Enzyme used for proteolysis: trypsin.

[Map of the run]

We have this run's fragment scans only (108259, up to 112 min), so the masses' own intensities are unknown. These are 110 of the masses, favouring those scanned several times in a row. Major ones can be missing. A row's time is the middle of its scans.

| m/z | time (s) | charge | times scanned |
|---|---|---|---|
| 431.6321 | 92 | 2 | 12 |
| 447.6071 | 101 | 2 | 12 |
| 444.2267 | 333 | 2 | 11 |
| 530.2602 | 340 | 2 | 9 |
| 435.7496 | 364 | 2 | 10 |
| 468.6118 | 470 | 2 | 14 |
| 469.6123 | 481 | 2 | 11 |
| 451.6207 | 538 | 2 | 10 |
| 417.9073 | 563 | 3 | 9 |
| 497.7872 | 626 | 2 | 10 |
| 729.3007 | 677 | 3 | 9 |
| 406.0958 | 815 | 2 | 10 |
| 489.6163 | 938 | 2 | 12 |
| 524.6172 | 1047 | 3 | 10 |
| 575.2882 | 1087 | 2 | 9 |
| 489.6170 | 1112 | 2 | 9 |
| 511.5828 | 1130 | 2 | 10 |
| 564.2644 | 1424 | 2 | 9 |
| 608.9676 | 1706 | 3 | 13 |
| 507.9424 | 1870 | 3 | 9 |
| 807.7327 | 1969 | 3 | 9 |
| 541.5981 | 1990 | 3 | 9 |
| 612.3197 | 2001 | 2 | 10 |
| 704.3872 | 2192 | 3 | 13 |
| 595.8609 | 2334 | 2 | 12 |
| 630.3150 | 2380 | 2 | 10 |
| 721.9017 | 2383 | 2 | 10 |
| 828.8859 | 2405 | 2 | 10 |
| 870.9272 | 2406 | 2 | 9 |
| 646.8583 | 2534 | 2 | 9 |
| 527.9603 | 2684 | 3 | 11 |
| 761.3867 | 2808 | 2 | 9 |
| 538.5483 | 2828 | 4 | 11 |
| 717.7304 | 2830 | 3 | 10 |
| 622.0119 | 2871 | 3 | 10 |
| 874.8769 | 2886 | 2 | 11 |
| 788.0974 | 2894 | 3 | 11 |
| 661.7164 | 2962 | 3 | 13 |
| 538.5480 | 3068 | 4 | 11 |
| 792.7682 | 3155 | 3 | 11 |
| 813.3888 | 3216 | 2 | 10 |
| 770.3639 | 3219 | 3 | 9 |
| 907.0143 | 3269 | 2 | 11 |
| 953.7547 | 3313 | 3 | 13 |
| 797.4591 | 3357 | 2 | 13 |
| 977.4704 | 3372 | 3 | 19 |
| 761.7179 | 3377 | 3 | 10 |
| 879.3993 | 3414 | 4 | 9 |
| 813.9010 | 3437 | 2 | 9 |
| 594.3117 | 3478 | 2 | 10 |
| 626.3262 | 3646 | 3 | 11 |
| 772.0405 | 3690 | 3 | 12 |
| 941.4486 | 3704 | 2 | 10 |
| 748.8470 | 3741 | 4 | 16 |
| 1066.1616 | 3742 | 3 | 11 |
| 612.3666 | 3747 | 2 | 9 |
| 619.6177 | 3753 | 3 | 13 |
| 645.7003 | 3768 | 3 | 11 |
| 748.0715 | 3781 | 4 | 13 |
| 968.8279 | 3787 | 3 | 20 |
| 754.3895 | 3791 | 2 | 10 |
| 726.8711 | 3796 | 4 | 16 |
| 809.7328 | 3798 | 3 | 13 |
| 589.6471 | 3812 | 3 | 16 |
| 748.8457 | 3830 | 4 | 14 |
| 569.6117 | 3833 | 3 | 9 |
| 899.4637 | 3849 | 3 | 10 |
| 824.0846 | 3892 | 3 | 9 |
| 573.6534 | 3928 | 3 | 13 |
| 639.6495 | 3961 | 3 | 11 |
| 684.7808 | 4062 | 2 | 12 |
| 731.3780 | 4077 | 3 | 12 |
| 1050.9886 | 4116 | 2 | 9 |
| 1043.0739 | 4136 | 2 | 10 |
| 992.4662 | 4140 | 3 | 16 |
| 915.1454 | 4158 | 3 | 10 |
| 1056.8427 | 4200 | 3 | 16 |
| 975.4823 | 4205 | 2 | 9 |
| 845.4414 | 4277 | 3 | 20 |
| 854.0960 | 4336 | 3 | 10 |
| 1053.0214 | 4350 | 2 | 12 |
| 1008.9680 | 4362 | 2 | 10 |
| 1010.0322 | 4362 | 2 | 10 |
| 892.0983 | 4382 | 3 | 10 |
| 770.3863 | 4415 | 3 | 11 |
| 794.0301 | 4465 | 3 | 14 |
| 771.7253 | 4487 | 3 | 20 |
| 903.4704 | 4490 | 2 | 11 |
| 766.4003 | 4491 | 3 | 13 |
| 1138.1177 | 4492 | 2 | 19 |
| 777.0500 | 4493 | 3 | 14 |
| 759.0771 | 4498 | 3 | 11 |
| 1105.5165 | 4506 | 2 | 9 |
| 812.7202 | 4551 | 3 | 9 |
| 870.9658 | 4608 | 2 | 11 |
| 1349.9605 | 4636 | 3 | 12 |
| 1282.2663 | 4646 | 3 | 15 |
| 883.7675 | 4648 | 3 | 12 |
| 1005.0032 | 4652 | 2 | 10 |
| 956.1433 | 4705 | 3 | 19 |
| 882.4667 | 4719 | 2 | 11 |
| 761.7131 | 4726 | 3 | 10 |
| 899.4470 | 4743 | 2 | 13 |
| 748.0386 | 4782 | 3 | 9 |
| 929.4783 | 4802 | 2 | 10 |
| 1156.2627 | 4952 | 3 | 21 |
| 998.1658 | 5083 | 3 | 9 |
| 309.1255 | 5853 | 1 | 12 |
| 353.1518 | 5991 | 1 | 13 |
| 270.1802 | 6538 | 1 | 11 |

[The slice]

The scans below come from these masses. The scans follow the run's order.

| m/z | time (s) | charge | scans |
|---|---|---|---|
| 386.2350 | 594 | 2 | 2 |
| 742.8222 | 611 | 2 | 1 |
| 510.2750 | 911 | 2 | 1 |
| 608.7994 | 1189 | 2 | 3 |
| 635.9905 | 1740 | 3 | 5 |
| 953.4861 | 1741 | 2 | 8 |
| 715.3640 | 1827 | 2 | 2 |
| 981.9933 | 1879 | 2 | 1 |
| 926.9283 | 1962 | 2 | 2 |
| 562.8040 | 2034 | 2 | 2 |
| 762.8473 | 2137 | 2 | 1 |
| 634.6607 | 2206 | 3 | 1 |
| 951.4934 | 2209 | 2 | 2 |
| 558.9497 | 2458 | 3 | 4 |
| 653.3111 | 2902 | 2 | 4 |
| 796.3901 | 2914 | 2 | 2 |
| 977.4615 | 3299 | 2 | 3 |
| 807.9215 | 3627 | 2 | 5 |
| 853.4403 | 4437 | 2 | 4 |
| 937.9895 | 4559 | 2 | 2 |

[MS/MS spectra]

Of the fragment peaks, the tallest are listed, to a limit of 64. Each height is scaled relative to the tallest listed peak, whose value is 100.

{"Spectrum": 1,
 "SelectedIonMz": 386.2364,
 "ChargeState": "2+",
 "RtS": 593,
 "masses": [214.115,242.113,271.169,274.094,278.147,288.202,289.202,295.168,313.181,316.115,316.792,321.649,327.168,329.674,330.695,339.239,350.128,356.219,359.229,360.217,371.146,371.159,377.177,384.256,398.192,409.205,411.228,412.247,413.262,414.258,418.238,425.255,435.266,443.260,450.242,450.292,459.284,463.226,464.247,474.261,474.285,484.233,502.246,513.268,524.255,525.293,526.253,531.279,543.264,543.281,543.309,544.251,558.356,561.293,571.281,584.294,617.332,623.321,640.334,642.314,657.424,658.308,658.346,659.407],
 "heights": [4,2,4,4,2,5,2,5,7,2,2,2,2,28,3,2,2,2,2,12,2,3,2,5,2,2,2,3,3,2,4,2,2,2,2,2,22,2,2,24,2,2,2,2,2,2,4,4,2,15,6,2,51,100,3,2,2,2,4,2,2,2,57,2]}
Putative peptide: no confident match

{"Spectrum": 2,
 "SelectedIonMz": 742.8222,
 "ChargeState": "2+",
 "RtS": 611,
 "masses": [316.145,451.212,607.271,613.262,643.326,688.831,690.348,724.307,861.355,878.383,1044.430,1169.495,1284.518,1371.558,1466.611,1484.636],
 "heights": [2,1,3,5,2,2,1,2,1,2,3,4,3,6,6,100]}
Putative peptide: LSDYQHQGDMYK
Match probability: 0.99
Fragment annotation: 316.145 b3 | 607.271 b5 | 613.262 y5 | 724.307 y6-NH3 | 861.355 y7-NH3 | 878.383 y7 | 1044.430 b9 | 1169.495 y9 | 1284.518 y10 | 1371.558 y11 | 1484.636 prec

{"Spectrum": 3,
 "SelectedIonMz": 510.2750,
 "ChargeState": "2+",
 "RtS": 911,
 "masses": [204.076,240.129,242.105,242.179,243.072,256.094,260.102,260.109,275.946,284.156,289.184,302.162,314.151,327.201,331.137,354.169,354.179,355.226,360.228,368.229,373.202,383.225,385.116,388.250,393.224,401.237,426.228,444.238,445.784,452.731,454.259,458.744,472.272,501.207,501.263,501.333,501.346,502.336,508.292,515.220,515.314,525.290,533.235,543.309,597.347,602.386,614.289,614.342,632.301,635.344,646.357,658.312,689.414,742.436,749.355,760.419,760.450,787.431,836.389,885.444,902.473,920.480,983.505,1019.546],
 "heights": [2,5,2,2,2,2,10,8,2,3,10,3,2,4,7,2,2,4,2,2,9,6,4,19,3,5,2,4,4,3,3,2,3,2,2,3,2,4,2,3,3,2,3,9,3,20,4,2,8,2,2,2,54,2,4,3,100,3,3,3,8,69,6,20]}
Putative peptide: VC(+57.02)ASTLVAAK
Match probability: 0.99
Fragment annotation: 260.109 b2 | 289.184 y3 | 331.137 b3 | 388.250 y4 | 401.237 internal STLV | 501.207 b5-H2O | 501.263 prec-H2O^2+ | 501.333 y5 | 602.386 y6 | 614.289 b6-H2O | 632.301 b6 | 689.414 y7 | 742.436 y8-H2O | 760.450 y8 | 902.473 y9-H2O | 920.480 y9 | 1019.546 prec

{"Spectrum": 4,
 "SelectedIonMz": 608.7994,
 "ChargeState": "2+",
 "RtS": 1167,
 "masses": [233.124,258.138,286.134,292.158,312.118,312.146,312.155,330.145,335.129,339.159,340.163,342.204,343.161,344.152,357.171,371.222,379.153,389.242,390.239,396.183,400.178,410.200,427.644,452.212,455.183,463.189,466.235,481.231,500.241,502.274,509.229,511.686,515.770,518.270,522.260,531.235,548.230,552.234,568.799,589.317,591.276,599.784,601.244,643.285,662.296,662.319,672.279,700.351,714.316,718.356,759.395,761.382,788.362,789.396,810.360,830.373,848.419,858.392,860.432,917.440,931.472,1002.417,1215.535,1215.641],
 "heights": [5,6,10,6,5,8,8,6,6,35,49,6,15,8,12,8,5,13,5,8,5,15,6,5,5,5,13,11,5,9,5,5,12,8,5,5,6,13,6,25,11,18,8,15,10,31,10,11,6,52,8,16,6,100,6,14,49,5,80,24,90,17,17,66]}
Putative peptide: EGVAAAEAEEIK
Match probability: 0.99
Fragment annotation: 286.134 b3 | 339.159 b4-H2O | 343.161 internal AAAE | 357.171 b4 | 371.222 y3-H2O | 389.242 y3 | 410.200 b5-H2O | 466.235 y9^2+ | 481.231 b6-H2O | 515.770 y10^2+ | 518.270 y4 | 589.317 y5 | 700.351 y6-H2O | 718.356 y6 | 789.396 y7 | 810.360 b9-H2O | 860.432 y8 | 931.472 y9

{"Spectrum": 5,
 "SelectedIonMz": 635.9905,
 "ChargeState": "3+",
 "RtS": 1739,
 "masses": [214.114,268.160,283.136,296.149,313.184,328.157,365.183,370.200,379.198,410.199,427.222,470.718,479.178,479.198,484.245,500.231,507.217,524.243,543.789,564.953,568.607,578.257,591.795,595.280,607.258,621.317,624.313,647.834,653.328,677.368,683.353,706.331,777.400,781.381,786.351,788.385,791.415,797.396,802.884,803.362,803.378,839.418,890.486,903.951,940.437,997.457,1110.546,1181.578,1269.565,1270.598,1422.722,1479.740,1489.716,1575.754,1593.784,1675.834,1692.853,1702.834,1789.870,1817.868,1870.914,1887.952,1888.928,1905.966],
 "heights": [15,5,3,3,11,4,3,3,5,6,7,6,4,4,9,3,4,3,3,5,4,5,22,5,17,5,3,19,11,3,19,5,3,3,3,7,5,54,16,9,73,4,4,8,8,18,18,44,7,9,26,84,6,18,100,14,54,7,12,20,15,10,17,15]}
Putative peptide: VNVNGGAIALGHPVGASGC(+57.02)R
Match probability: 0.99
Fragment annotation: 313.184 b3 | 328.157 internal NVN | 410.199 b4-NH3 | 470.718 y9^2+ | 479.198 y4 | 484.245 b5 | 524.243 b6-NH3 | 543.789 b12-NH3^2+ | 564.953 y18^3+ | 595.280 b7-NH3 | 607.258 y6 | 647.834 y13^2+ | 683.353 y14^2+ | 706.331 y7 | 786.351 y8-NH3 | 788.385 y17-H2O^2+ | 797.396 y17^2+ | 803.378 y8 | 903.951 y19^2+ | 940.437 y9 | 997.457 y10 | 1110.546 y11 | 1181.578 y12 | 1422.722 y15 | 1479.740 y16 | 1593.784 y17 | 1675.834 y18-NH3 | 1692.853 y18 | 1789.870 y19-NH3 | 1905.966 prec

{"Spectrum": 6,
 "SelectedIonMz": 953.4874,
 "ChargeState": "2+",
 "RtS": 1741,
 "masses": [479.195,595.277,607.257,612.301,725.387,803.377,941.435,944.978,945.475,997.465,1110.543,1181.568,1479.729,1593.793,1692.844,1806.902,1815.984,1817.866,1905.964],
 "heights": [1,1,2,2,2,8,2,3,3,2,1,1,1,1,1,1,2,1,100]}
Same neutral mass as scan 5, in a different charge state and at about the same time. The peaks in common include scan 5's y6, y8, y10, y11, y12, y16, y17 and y18.
Putative peptide: VNVNGGAIALGHPVGASGC(+57.02)R
Match probability: 0.99
Fragment annotation: 479.195 y4 | 595.277 b7-NH3 | 607.257 y6 | 612.301 b7 | 725.387 b8 | 803.377 y8 | 944.978 prec-NH3^2+ | 945.475 prec-NH3^2+ 13C | 997.465 y10 | 1110.543 y11 | 1181.568 y12 | 1479.729 y16 | 1593.793 y17 | 1692.844 y18 | 1806.902 y19 | 1905.964 prec

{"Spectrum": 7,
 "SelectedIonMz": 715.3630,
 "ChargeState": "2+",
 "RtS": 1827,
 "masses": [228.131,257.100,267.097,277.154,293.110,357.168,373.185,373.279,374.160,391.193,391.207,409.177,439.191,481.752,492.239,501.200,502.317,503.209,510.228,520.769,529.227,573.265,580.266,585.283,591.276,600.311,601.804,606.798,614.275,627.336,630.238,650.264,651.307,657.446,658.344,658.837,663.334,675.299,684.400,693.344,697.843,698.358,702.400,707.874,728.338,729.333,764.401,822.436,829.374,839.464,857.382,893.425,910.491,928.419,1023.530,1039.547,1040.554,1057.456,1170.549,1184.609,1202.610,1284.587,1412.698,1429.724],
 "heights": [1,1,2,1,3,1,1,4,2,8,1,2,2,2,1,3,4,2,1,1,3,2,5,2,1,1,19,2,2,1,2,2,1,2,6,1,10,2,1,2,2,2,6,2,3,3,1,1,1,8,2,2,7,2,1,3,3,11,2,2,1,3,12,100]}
Putative peptide: NLYEAHEAEILK
Match probability: 0.50
Other possibilities: NLYEAHEAELLK, 0.50
Mass alone cannot separate the I and L versions.
Fragment annotation, taking the likeliest candidate: 228.131 b2 | 373.185 b3-H2O | 373.279 y3 | 391.193 b3 | 502.317 y4 | 503.209 b4-NH3 | 529.227 b9^2+ | 573.265 b5-H2O | 591.276 b5 | 601.804 y10^2+ | 658.344 y11^2+ | 684.400 y6-H2O | 702.400 y6 | 728.338 b6 | 822.436 y7-NH3 | 839.464 y7 | 857.382 b7 | 910.491 y8 | 928.419 b8 | 1039.547 y9 | 1040.554 y9 13C | 1057.456 b9 | 1170.549 b10 | 1184.609 y10-H2O | 1202.610 y10 | 1429.724 prec

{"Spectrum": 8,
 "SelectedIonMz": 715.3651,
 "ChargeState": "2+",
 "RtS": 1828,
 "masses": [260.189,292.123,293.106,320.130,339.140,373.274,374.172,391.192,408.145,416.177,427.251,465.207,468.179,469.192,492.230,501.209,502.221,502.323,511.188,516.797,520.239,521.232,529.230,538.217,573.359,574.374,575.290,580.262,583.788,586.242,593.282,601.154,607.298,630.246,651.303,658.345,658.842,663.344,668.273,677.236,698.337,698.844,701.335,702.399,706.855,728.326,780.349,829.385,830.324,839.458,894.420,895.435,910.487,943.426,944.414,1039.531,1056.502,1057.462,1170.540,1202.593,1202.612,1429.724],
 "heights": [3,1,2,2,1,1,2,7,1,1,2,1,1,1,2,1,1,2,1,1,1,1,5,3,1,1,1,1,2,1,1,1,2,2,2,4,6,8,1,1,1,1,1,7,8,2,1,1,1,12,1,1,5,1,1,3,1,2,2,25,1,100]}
Putative peptide: NLYEAHEAEILK
Match probability: 0.50
Other possibilities: NLYEAHEAELLK, 0.50
Mass alone cannot separate the I and L versions.
Fragment annotation, taking the likeliest candidate: 373.274 y3 | 374.172 b3-NH3 | 391.192 b3 | 427.251 internal AEIL | 501.209 internal YEAH | 502.221 b4-H2O | 502.323 y4 | 520.239 b4 | 529.230 b9^2+ | 573.359 y5 | 593.282 y10-NH3^2+ | 658.345 y11^2+ | 702.399 y6 | 706.855 prec-NH3^2+ | 728.326 b6 | 839.458 y7 | 910.487 y8 | 1039.531 y9 | 1057.462 b9 | 1170.540 b10 | 1202.612 y10 | 1429.724 prec

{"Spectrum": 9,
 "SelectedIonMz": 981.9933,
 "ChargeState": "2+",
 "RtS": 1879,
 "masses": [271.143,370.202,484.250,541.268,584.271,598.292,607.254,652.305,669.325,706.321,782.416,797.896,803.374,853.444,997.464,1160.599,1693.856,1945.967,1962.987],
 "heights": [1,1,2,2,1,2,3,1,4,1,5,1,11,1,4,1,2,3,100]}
Relative to scan 6, this peptide measures about 57.01 Da heavier. Recurring here: scan 6's y6, y8 and y10. Shifted by that mass: scan 6's b7 to 669.325, b8 to 782.416.
Putative peptide: (+57.02)-VNVNGGAIALGHPVGASGC(+57.02)R
Match probability: 0.70
Fragment annotation: 271.143 b2 | 370.202 b3 | 484.250 b4 | 541.268 b5 | 598.292 b6 | 607.254 y6 | 652.305 b7-NH3 | 669.325 b7 | 706.321 y7 | 782.416 b8 | 803.374 y8 | 853.444 b9 | 997.464 y10 | 1160.599 b12

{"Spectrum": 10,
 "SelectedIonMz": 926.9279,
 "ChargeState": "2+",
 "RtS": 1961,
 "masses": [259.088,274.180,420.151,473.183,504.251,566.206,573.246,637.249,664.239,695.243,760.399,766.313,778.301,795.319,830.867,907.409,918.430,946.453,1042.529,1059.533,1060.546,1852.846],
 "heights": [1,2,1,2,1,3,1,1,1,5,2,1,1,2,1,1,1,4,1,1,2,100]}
Putative peptide: SAYDEEVLDAEKNDVR
Match probability: 0.90
Fragment annotation: 566.206 b5 | 695.243 b6 | 760.399 y6 | 830.867 b15-H2O^2+ | 907.409 b8 | 918.430 prec-NH3^2+ | 946.453 y8 | 1042.529 y9-NH3 | 1059.533 y9 | 1852.846 prec

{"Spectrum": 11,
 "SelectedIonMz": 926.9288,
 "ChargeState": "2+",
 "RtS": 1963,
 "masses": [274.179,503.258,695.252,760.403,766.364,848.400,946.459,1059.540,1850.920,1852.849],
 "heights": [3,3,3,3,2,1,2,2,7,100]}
Same precursor as scan 10 and at about the same time. Recurring here: scan 10's b6, y6, y8 and y9.
Putative peptide: SAYDEEVLDAEKNDVR
Match probability: 0.90
Fragment annotation: 503.258 y4 | 695.252 b6 | 760.403 y6 | 766.364 y13^2+ | 946.459 y8 | 1059.540 y9 | 1852.849 prec

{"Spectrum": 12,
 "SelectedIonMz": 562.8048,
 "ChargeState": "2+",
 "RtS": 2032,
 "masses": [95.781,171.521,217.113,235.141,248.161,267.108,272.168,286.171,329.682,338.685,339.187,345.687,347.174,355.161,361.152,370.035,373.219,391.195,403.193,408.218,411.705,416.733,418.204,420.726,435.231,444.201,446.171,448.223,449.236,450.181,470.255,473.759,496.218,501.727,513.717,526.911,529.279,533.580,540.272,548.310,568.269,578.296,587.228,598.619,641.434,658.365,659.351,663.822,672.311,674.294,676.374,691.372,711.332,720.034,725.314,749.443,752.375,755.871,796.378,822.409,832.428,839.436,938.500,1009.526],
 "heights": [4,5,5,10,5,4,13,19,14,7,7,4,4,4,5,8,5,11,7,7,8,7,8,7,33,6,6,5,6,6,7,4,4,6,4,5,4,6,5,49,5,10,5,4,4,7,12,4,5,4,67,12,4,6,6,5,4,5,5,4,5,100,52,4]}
Putative peptide: SVVYQIYPR
Match probability: 0.99
Fragment annotation: 272.168 y2 | 286.171 b3 | 338.685 y5^2+ | 391.195 internal VYQ | 411.705 y6-NH3^2+ | 418.204 y3-NH3 | 435.231 y3 | 449.236 b4 | 548.310 y4 | 568.269 internal YQIY | 659.351 y5-NH3 | 676.374 y5 | 822.409 y6-NH3 | 839.436 y6 | 938.500 y7

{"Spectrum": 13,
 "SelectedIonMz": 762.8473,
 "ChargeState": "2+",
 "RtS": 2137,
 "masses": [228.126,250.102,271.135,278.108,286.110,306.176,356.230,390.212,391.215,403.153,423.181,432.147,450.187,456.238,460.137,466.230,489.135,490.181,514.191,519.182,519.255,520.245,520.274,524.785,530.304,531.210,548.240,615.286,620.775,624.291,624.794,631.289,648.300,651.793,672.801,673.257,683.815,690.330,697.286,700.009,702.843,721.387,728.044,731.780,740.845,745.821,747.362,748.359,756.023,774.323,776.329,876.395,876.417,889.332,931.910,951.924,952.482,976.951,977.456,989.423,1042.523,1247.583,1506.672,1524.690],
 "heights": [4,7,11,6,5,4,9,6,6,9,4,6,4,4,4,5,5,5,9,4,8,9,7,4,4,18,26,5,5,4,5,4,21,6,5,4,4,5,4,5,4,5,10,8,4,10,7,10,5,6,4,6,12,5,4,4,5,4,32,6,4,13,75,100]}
Putative peptide: YNGNVTEVEEWGK
Match probability: 0.99
Fragment annotation: 278.108 b2 | 390.212 y3 | 432.147 b4-NH3 | 519.255 y4 | 531.210 b5-NH3 | 548.240 b5 | 615.286 y11-H2O^2+ | 624.291 y11^2+ | 624.794 y11^2+ 13C | 631.289 b6-H2O | 648.300 y5 | 672.801 y12-NH3^2+ | 747.362 y6 | 876.417 y7 | 977.456 y8 | 989.423 b9-NH3 | 1247.583 y11 | 1524.690 prec

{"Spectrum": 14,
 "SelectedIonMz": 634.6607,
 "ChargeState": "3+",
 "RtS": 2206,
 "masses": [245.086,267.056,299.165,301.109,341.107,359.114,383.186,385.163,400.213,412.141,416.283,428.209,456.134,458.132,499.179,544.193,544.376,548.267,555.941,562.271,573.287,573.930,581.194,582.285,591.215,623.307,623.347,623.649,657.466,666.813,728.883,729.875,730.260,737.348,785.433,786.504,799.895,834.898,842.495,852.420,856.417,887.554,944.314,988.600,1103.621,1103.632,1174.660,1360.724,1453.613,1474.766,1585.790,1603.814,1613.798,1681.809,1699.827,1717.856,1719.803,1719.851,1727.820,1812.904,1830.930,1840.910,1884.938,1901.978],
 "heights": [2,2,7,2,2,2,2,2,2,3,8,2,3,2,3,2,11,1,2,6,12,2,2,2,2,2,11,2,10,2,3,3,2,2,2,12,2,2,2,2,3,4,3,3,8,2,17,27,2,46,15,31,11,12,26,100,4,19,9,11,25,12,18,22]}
Putative peptide: ALNENDAADTTEIKGLVK
Match probability: 0.99
Fragment annotation: 299.165 b3 | 400.213 a4 | 416.283 y4 | 428.209 b4 | 544.376 y5 | 573.287 y16^3+ | 623.347 y12^2+ | 657.466 y6 | 728.883 y14-H2O^2+ | 786.504 y7 | 887.554 y8 | 988.600 y9 | 1103.632 y10 | 1174.660 y11 | 1360.724 y13 | 1474.766 y14 | 1585.790 y15-H2O | 1603.814 y15 | 1699.827 y16-H2O | 1717.856 y16 | 1812.904 y17-H2O | 1830.930 y17 | 1901.978 prec

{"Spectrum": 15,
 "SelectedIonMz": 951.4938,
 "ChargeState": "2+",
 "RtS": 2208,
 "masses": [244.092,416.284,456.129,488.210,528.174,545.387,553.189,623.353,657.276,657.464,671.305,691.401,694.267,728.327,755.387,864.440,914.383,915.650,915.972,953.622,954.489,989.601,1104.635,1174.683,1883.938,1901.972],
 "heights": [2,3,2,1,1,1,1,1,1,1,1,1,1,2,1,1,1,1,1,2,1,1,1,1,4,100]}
The same neutral mass as scan 14, at another charge and at about the same time. The peaks in common include that scan's y4, y6, y11 and y12^2+.
Putative peptide: ALNENDAADTTEIKGLVK
Match probability: 0.90
Fragment annotation: 416.284 y4 | 623.353 y12^2+ | 657.276 b6 | 657.464 y6 | 728.327 b7 | 914.383 b9 | 915.972 y17^2+ | 1174.683 y11 | 1901.972 prec

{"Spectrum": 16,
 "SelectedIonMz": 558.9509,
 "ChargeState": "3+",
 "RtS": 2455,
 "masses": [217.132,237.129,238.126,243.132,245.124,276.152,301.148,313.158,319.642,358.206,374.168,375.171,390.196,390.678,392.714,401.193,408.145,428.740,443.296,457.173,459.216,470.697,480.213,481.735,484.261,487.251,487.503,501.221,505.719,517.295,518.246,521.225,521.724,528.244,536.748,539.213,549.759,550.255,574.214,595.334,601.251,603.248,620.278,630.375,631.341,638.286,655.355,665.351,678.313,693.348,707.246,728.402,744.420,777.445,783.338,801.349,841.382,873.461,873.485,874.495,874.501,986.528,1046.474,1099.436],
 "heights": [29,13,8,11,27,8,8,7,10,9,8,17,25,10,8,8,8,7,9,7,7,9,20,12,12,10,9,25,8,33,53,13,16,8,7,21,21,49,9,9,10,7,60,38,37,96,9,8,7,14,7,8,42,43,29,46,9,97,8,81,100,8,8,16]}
Putative peptide: HVQDASYPFLIQEK
Match probability: 0.99
Fragment annotation: 237.129 b2 | 276.152 y2 | 319.642 b6^2+ | 428.740 y7-H2O^2+ | 480.213 b4 | 517.295 y4 | 620.278 b6-H2O | 630.375 y5 | 638.286 b6 | 777.445 y6 | 783.338 b7-H2O | 801.349 b7 | 874.501 y7
Looks chimeric with: MIELLQADGK (2+, m/z 559.29): 374.168 b3 | 390.196 y4 | 487.251 b4 | 631.341 y6 | 744.420 y7 | 873.461 y8

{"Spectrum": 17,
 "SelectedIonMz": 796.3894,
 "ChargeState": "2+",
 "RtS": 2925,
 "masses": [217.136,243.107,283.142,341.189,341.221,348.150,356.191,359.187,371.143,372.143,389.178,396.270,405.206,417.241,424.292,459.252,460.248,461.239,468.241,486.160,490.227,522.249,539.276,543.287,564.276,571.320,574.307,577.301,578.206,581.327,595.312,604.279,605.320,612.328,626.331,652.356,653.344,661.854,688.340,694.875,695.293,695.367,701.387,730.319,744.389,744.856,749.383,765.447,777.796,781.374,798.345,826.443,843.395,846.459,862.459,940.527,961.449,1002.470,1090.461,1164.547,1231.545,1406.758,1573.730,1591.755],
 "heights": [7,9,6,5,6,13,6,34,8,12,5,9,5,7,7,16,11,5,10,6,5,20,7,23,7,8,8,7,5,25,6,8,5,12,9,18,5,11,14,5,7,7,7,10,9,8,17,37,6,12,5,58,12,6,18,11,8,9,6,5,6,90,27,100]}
Putative peptide: not identified

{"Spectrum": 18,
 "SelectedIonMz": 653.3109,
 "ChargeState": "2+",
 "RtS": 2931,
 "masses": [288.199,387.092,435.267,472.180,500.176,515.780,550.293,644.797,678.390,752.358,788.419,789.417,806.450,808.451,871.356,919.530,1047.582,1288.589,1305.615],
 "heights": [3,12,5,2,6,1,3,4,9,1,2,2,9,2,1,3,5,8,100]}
Putative peptide: C(+39.99)DQLQKDFLR
Match probability: 0.75
Fragment annotation: 288.199 y2 | 387.092 b3 | 435.267 y3 | 472.180 a4 | 500.176 b4 | 515.780 y8-NH3^2+ | 550.293 y4 | 644.797 prec-NH3^2+ | 678.390 y5 | 789.417 y6-NH3 | 806.450 y6 | 871.356 b7 | 919.530 y7 | 1047.582 y8 | 1305.615 prec

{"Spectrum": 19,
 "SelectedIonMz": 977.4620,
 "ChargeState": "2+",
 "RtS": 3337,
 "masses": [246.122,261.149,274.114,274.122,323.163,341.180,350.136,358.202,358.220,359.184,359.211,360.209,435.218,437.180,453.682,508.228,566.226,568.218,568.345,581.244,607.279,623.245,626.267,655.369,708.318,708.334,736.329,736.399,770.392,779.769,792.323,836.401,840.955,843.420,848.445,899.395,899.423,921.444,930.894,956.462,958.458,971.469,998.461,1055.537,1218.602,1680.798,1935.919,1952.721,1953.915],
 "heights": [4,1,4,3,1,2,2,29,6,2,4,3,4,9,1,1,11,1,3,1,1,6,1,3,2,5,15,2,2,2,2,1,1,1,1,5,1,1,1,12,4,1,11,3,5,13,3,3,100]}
Putative peptide: C(+57.02)IYEGIYVGEDSPIPNK
Match probability: 0.99
Fragment annotation: 246.122 a2 | 274.122 b2 | 341.180 y3-NH3 | 358.202 y3 | 437.180 b3 | 566.226 b4 | 568.345 y5 | 623.245 b5 | 655.369 y6 | 708.334 a6 | 736.329 b6 | 770.392 y7 | 899.395 b7 | 956.462 y9 | 998.461 b8 | 1055.537 y10 | 1218.602 y11 | 1680.798 y15 | 1953.915 prec

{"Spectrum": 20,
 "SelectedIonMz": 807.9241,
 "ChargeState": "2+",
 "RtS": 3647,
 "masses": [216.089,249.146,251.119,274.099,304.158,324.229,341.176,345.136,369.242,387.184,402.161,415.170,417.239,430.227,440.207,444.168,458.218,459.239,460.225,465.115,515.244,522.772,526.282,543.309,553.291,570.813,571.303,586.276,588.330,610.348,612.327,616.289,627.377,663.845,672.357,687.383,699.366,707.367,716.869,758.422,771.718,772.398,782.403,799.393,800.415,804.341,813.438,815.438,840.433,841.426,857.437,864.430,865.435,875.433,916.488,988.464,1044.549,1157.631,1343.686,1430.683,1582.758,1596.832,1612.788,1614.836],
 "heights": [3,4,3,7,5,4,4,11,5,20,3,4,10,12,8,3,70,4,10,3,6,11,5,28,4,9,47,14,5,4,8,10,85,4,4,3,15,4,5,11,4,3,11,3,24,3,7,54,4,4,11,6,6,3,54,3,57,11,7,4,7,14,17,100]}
Putative peptide: AISDAIQTGMPLIER
Match probability: 0.99
Fragment annotation: 274.099 internal SDA | 304.158 y2 | 387.184 b4 | 417.239 y3 | 430.227 a5 | 440.207 b5-H2O | 458.218 b5 | 522.772 y9^2+ | 543.309 a6 | 553.291 b6-H2O | 570.813 y10-NH3^2+ | 571.303 b6 | 610.348 y5-NH3 | 627.377 y5 | 663.845 y12-NH3^2+ | 672.357 y12^2+ | 699.366 b7 | 707.367 y13-NH3^2+ | 758.422 y6 | 772.398 y14^2+ | 782.403 b8-H2O | 800.415 b8 | 815.438 y7 | 857.437 b9 | 916.488 y8 | 988.464 b10 | 1044.549 y9 | 1157.631 y10 | 1343.686 y12 | 1614.836 prec

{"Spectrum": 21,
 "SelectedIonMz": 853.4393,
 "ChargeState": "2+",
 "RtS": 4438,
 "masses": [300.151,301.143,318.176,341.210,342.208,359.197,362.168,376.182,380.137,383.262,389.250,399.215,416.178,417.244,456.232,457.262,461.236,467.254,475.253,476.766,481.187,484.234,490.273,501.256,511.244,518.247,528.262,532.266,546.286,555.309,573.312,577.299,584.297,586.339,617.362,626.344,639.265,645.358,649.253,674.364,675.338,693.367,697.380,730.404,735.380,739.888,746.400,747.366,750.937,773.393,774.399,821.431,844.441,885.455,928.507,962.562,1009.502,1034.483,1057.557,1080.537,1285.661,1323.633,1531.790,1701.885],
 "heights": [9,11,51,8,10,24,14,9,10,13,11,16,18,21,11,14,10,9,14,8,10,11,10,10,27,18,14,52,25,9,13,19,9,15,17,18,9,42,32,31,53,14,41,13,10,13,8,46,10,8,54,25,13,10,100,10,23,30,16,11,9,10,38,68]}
Putative peptide: VLGIGDAAGMFPIDTTK
Match probability: 0.90
Fragment annotation: 383.262 b4 | 528.262 internal PIDTT | 532.266 y10-NH3^2+ | 555.309 b6 | 626.344 b7 | 674.364 y6 | 697.380 b8 | 747.366 y15^2+ | 821.431 y7 | 844.441 prec-H2O^2+ | 885.455 b10 | 1009.502 y9 | 1080.537 y10 | 1323.633 y13

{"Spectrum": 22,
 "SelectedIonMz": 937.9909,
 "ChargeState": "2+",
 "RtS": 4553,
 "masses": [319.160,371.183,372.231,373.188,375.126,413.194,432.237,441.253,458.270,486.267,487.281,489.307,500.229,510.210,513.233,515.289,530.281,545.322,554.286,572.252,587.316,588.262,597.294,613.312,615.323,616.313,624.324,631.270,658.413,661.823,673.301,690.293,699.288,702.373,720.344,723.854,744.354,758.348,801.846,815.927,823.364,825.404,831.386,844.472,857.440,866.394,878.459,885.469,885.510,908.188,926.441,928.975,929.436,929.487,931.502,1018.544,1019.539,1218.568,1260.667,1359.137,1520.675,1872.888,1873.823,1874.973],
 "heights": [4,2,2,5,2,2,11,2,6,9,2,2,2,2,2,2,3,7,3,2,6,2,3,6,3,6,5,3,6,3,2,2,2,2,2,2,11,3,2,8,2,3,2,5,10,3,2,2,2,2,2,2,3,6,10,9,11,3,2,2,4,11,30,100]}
Putative peptide: MIAGLEEISSGELIIDGK
Match probability: 0.99
Fragment annotation: 319.160 y3 | 373.188 b4 | 432.237 y4 | 486.267 b5 | 545.322 y5 | 587.316 a6 | 615.323 b6 | 658.413 y6 | 744.354 b7 | 815.927 y16^2+ | 844.472 y8 | 857.440 b8 | 928.975 prec-H2O^2+ | 929.487 prec-NH3^2+ | 931.502 y9 | 1018.544 y10 | 1019.539 y10 13C | 1260.667 y12 | 1874.973 prec

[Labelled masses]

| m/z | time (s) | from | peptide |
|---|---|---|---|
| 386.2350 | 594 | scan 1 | unlabelled |
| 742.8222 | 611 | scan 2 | LSDYQHQGDMYK |
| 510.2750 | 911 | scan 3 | VC(+57.02)ASTLVAAK |
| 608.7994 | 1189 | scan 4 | EGVAAAEAEEIK |
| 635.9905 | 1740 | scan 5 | VNVNGGAIALGHPVGASGC(+57.02)R |
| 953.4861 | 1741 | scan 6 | VNVNGGAIALGHPVGASGC(+57.02)R |
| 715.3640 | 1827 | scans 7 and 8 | NLYEAHEAEILK (I or L uncertain) |
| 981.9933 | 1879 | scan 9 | (+57.02)-VNVNGGAIALGHPVGASGC(+57.02)R (uncertain) |
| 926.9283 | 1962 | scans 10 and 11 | SAYDEEVLDAEKNDVR |
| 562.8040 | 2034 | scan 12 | SVVYQIYPR |
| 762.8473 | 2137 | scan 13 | YNGNVTEVEEWGK |
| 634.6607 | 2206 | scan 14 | ALNENDAADTTEIKGLVK |
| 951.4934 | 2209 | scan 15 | ALNENDAADTTEIKGLVK |
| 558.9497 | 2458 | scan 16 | HVQDASYPFLIQEK |
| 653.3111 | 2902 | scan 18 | C(+39.99)DQLQKDFLR (uncertain) |
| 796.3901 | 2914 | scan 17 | unlabelled |
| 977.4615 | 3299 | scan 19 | C(+57.02)IYEGIYVGEDSPIPNK |
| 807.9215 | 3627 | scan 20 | AISDAIQTGMPLIER |
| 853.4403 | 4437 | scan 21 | VLGIGDAAGMFPIDTTK |
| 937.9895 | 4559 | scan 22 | MIAGLEEISSGELIIDGK |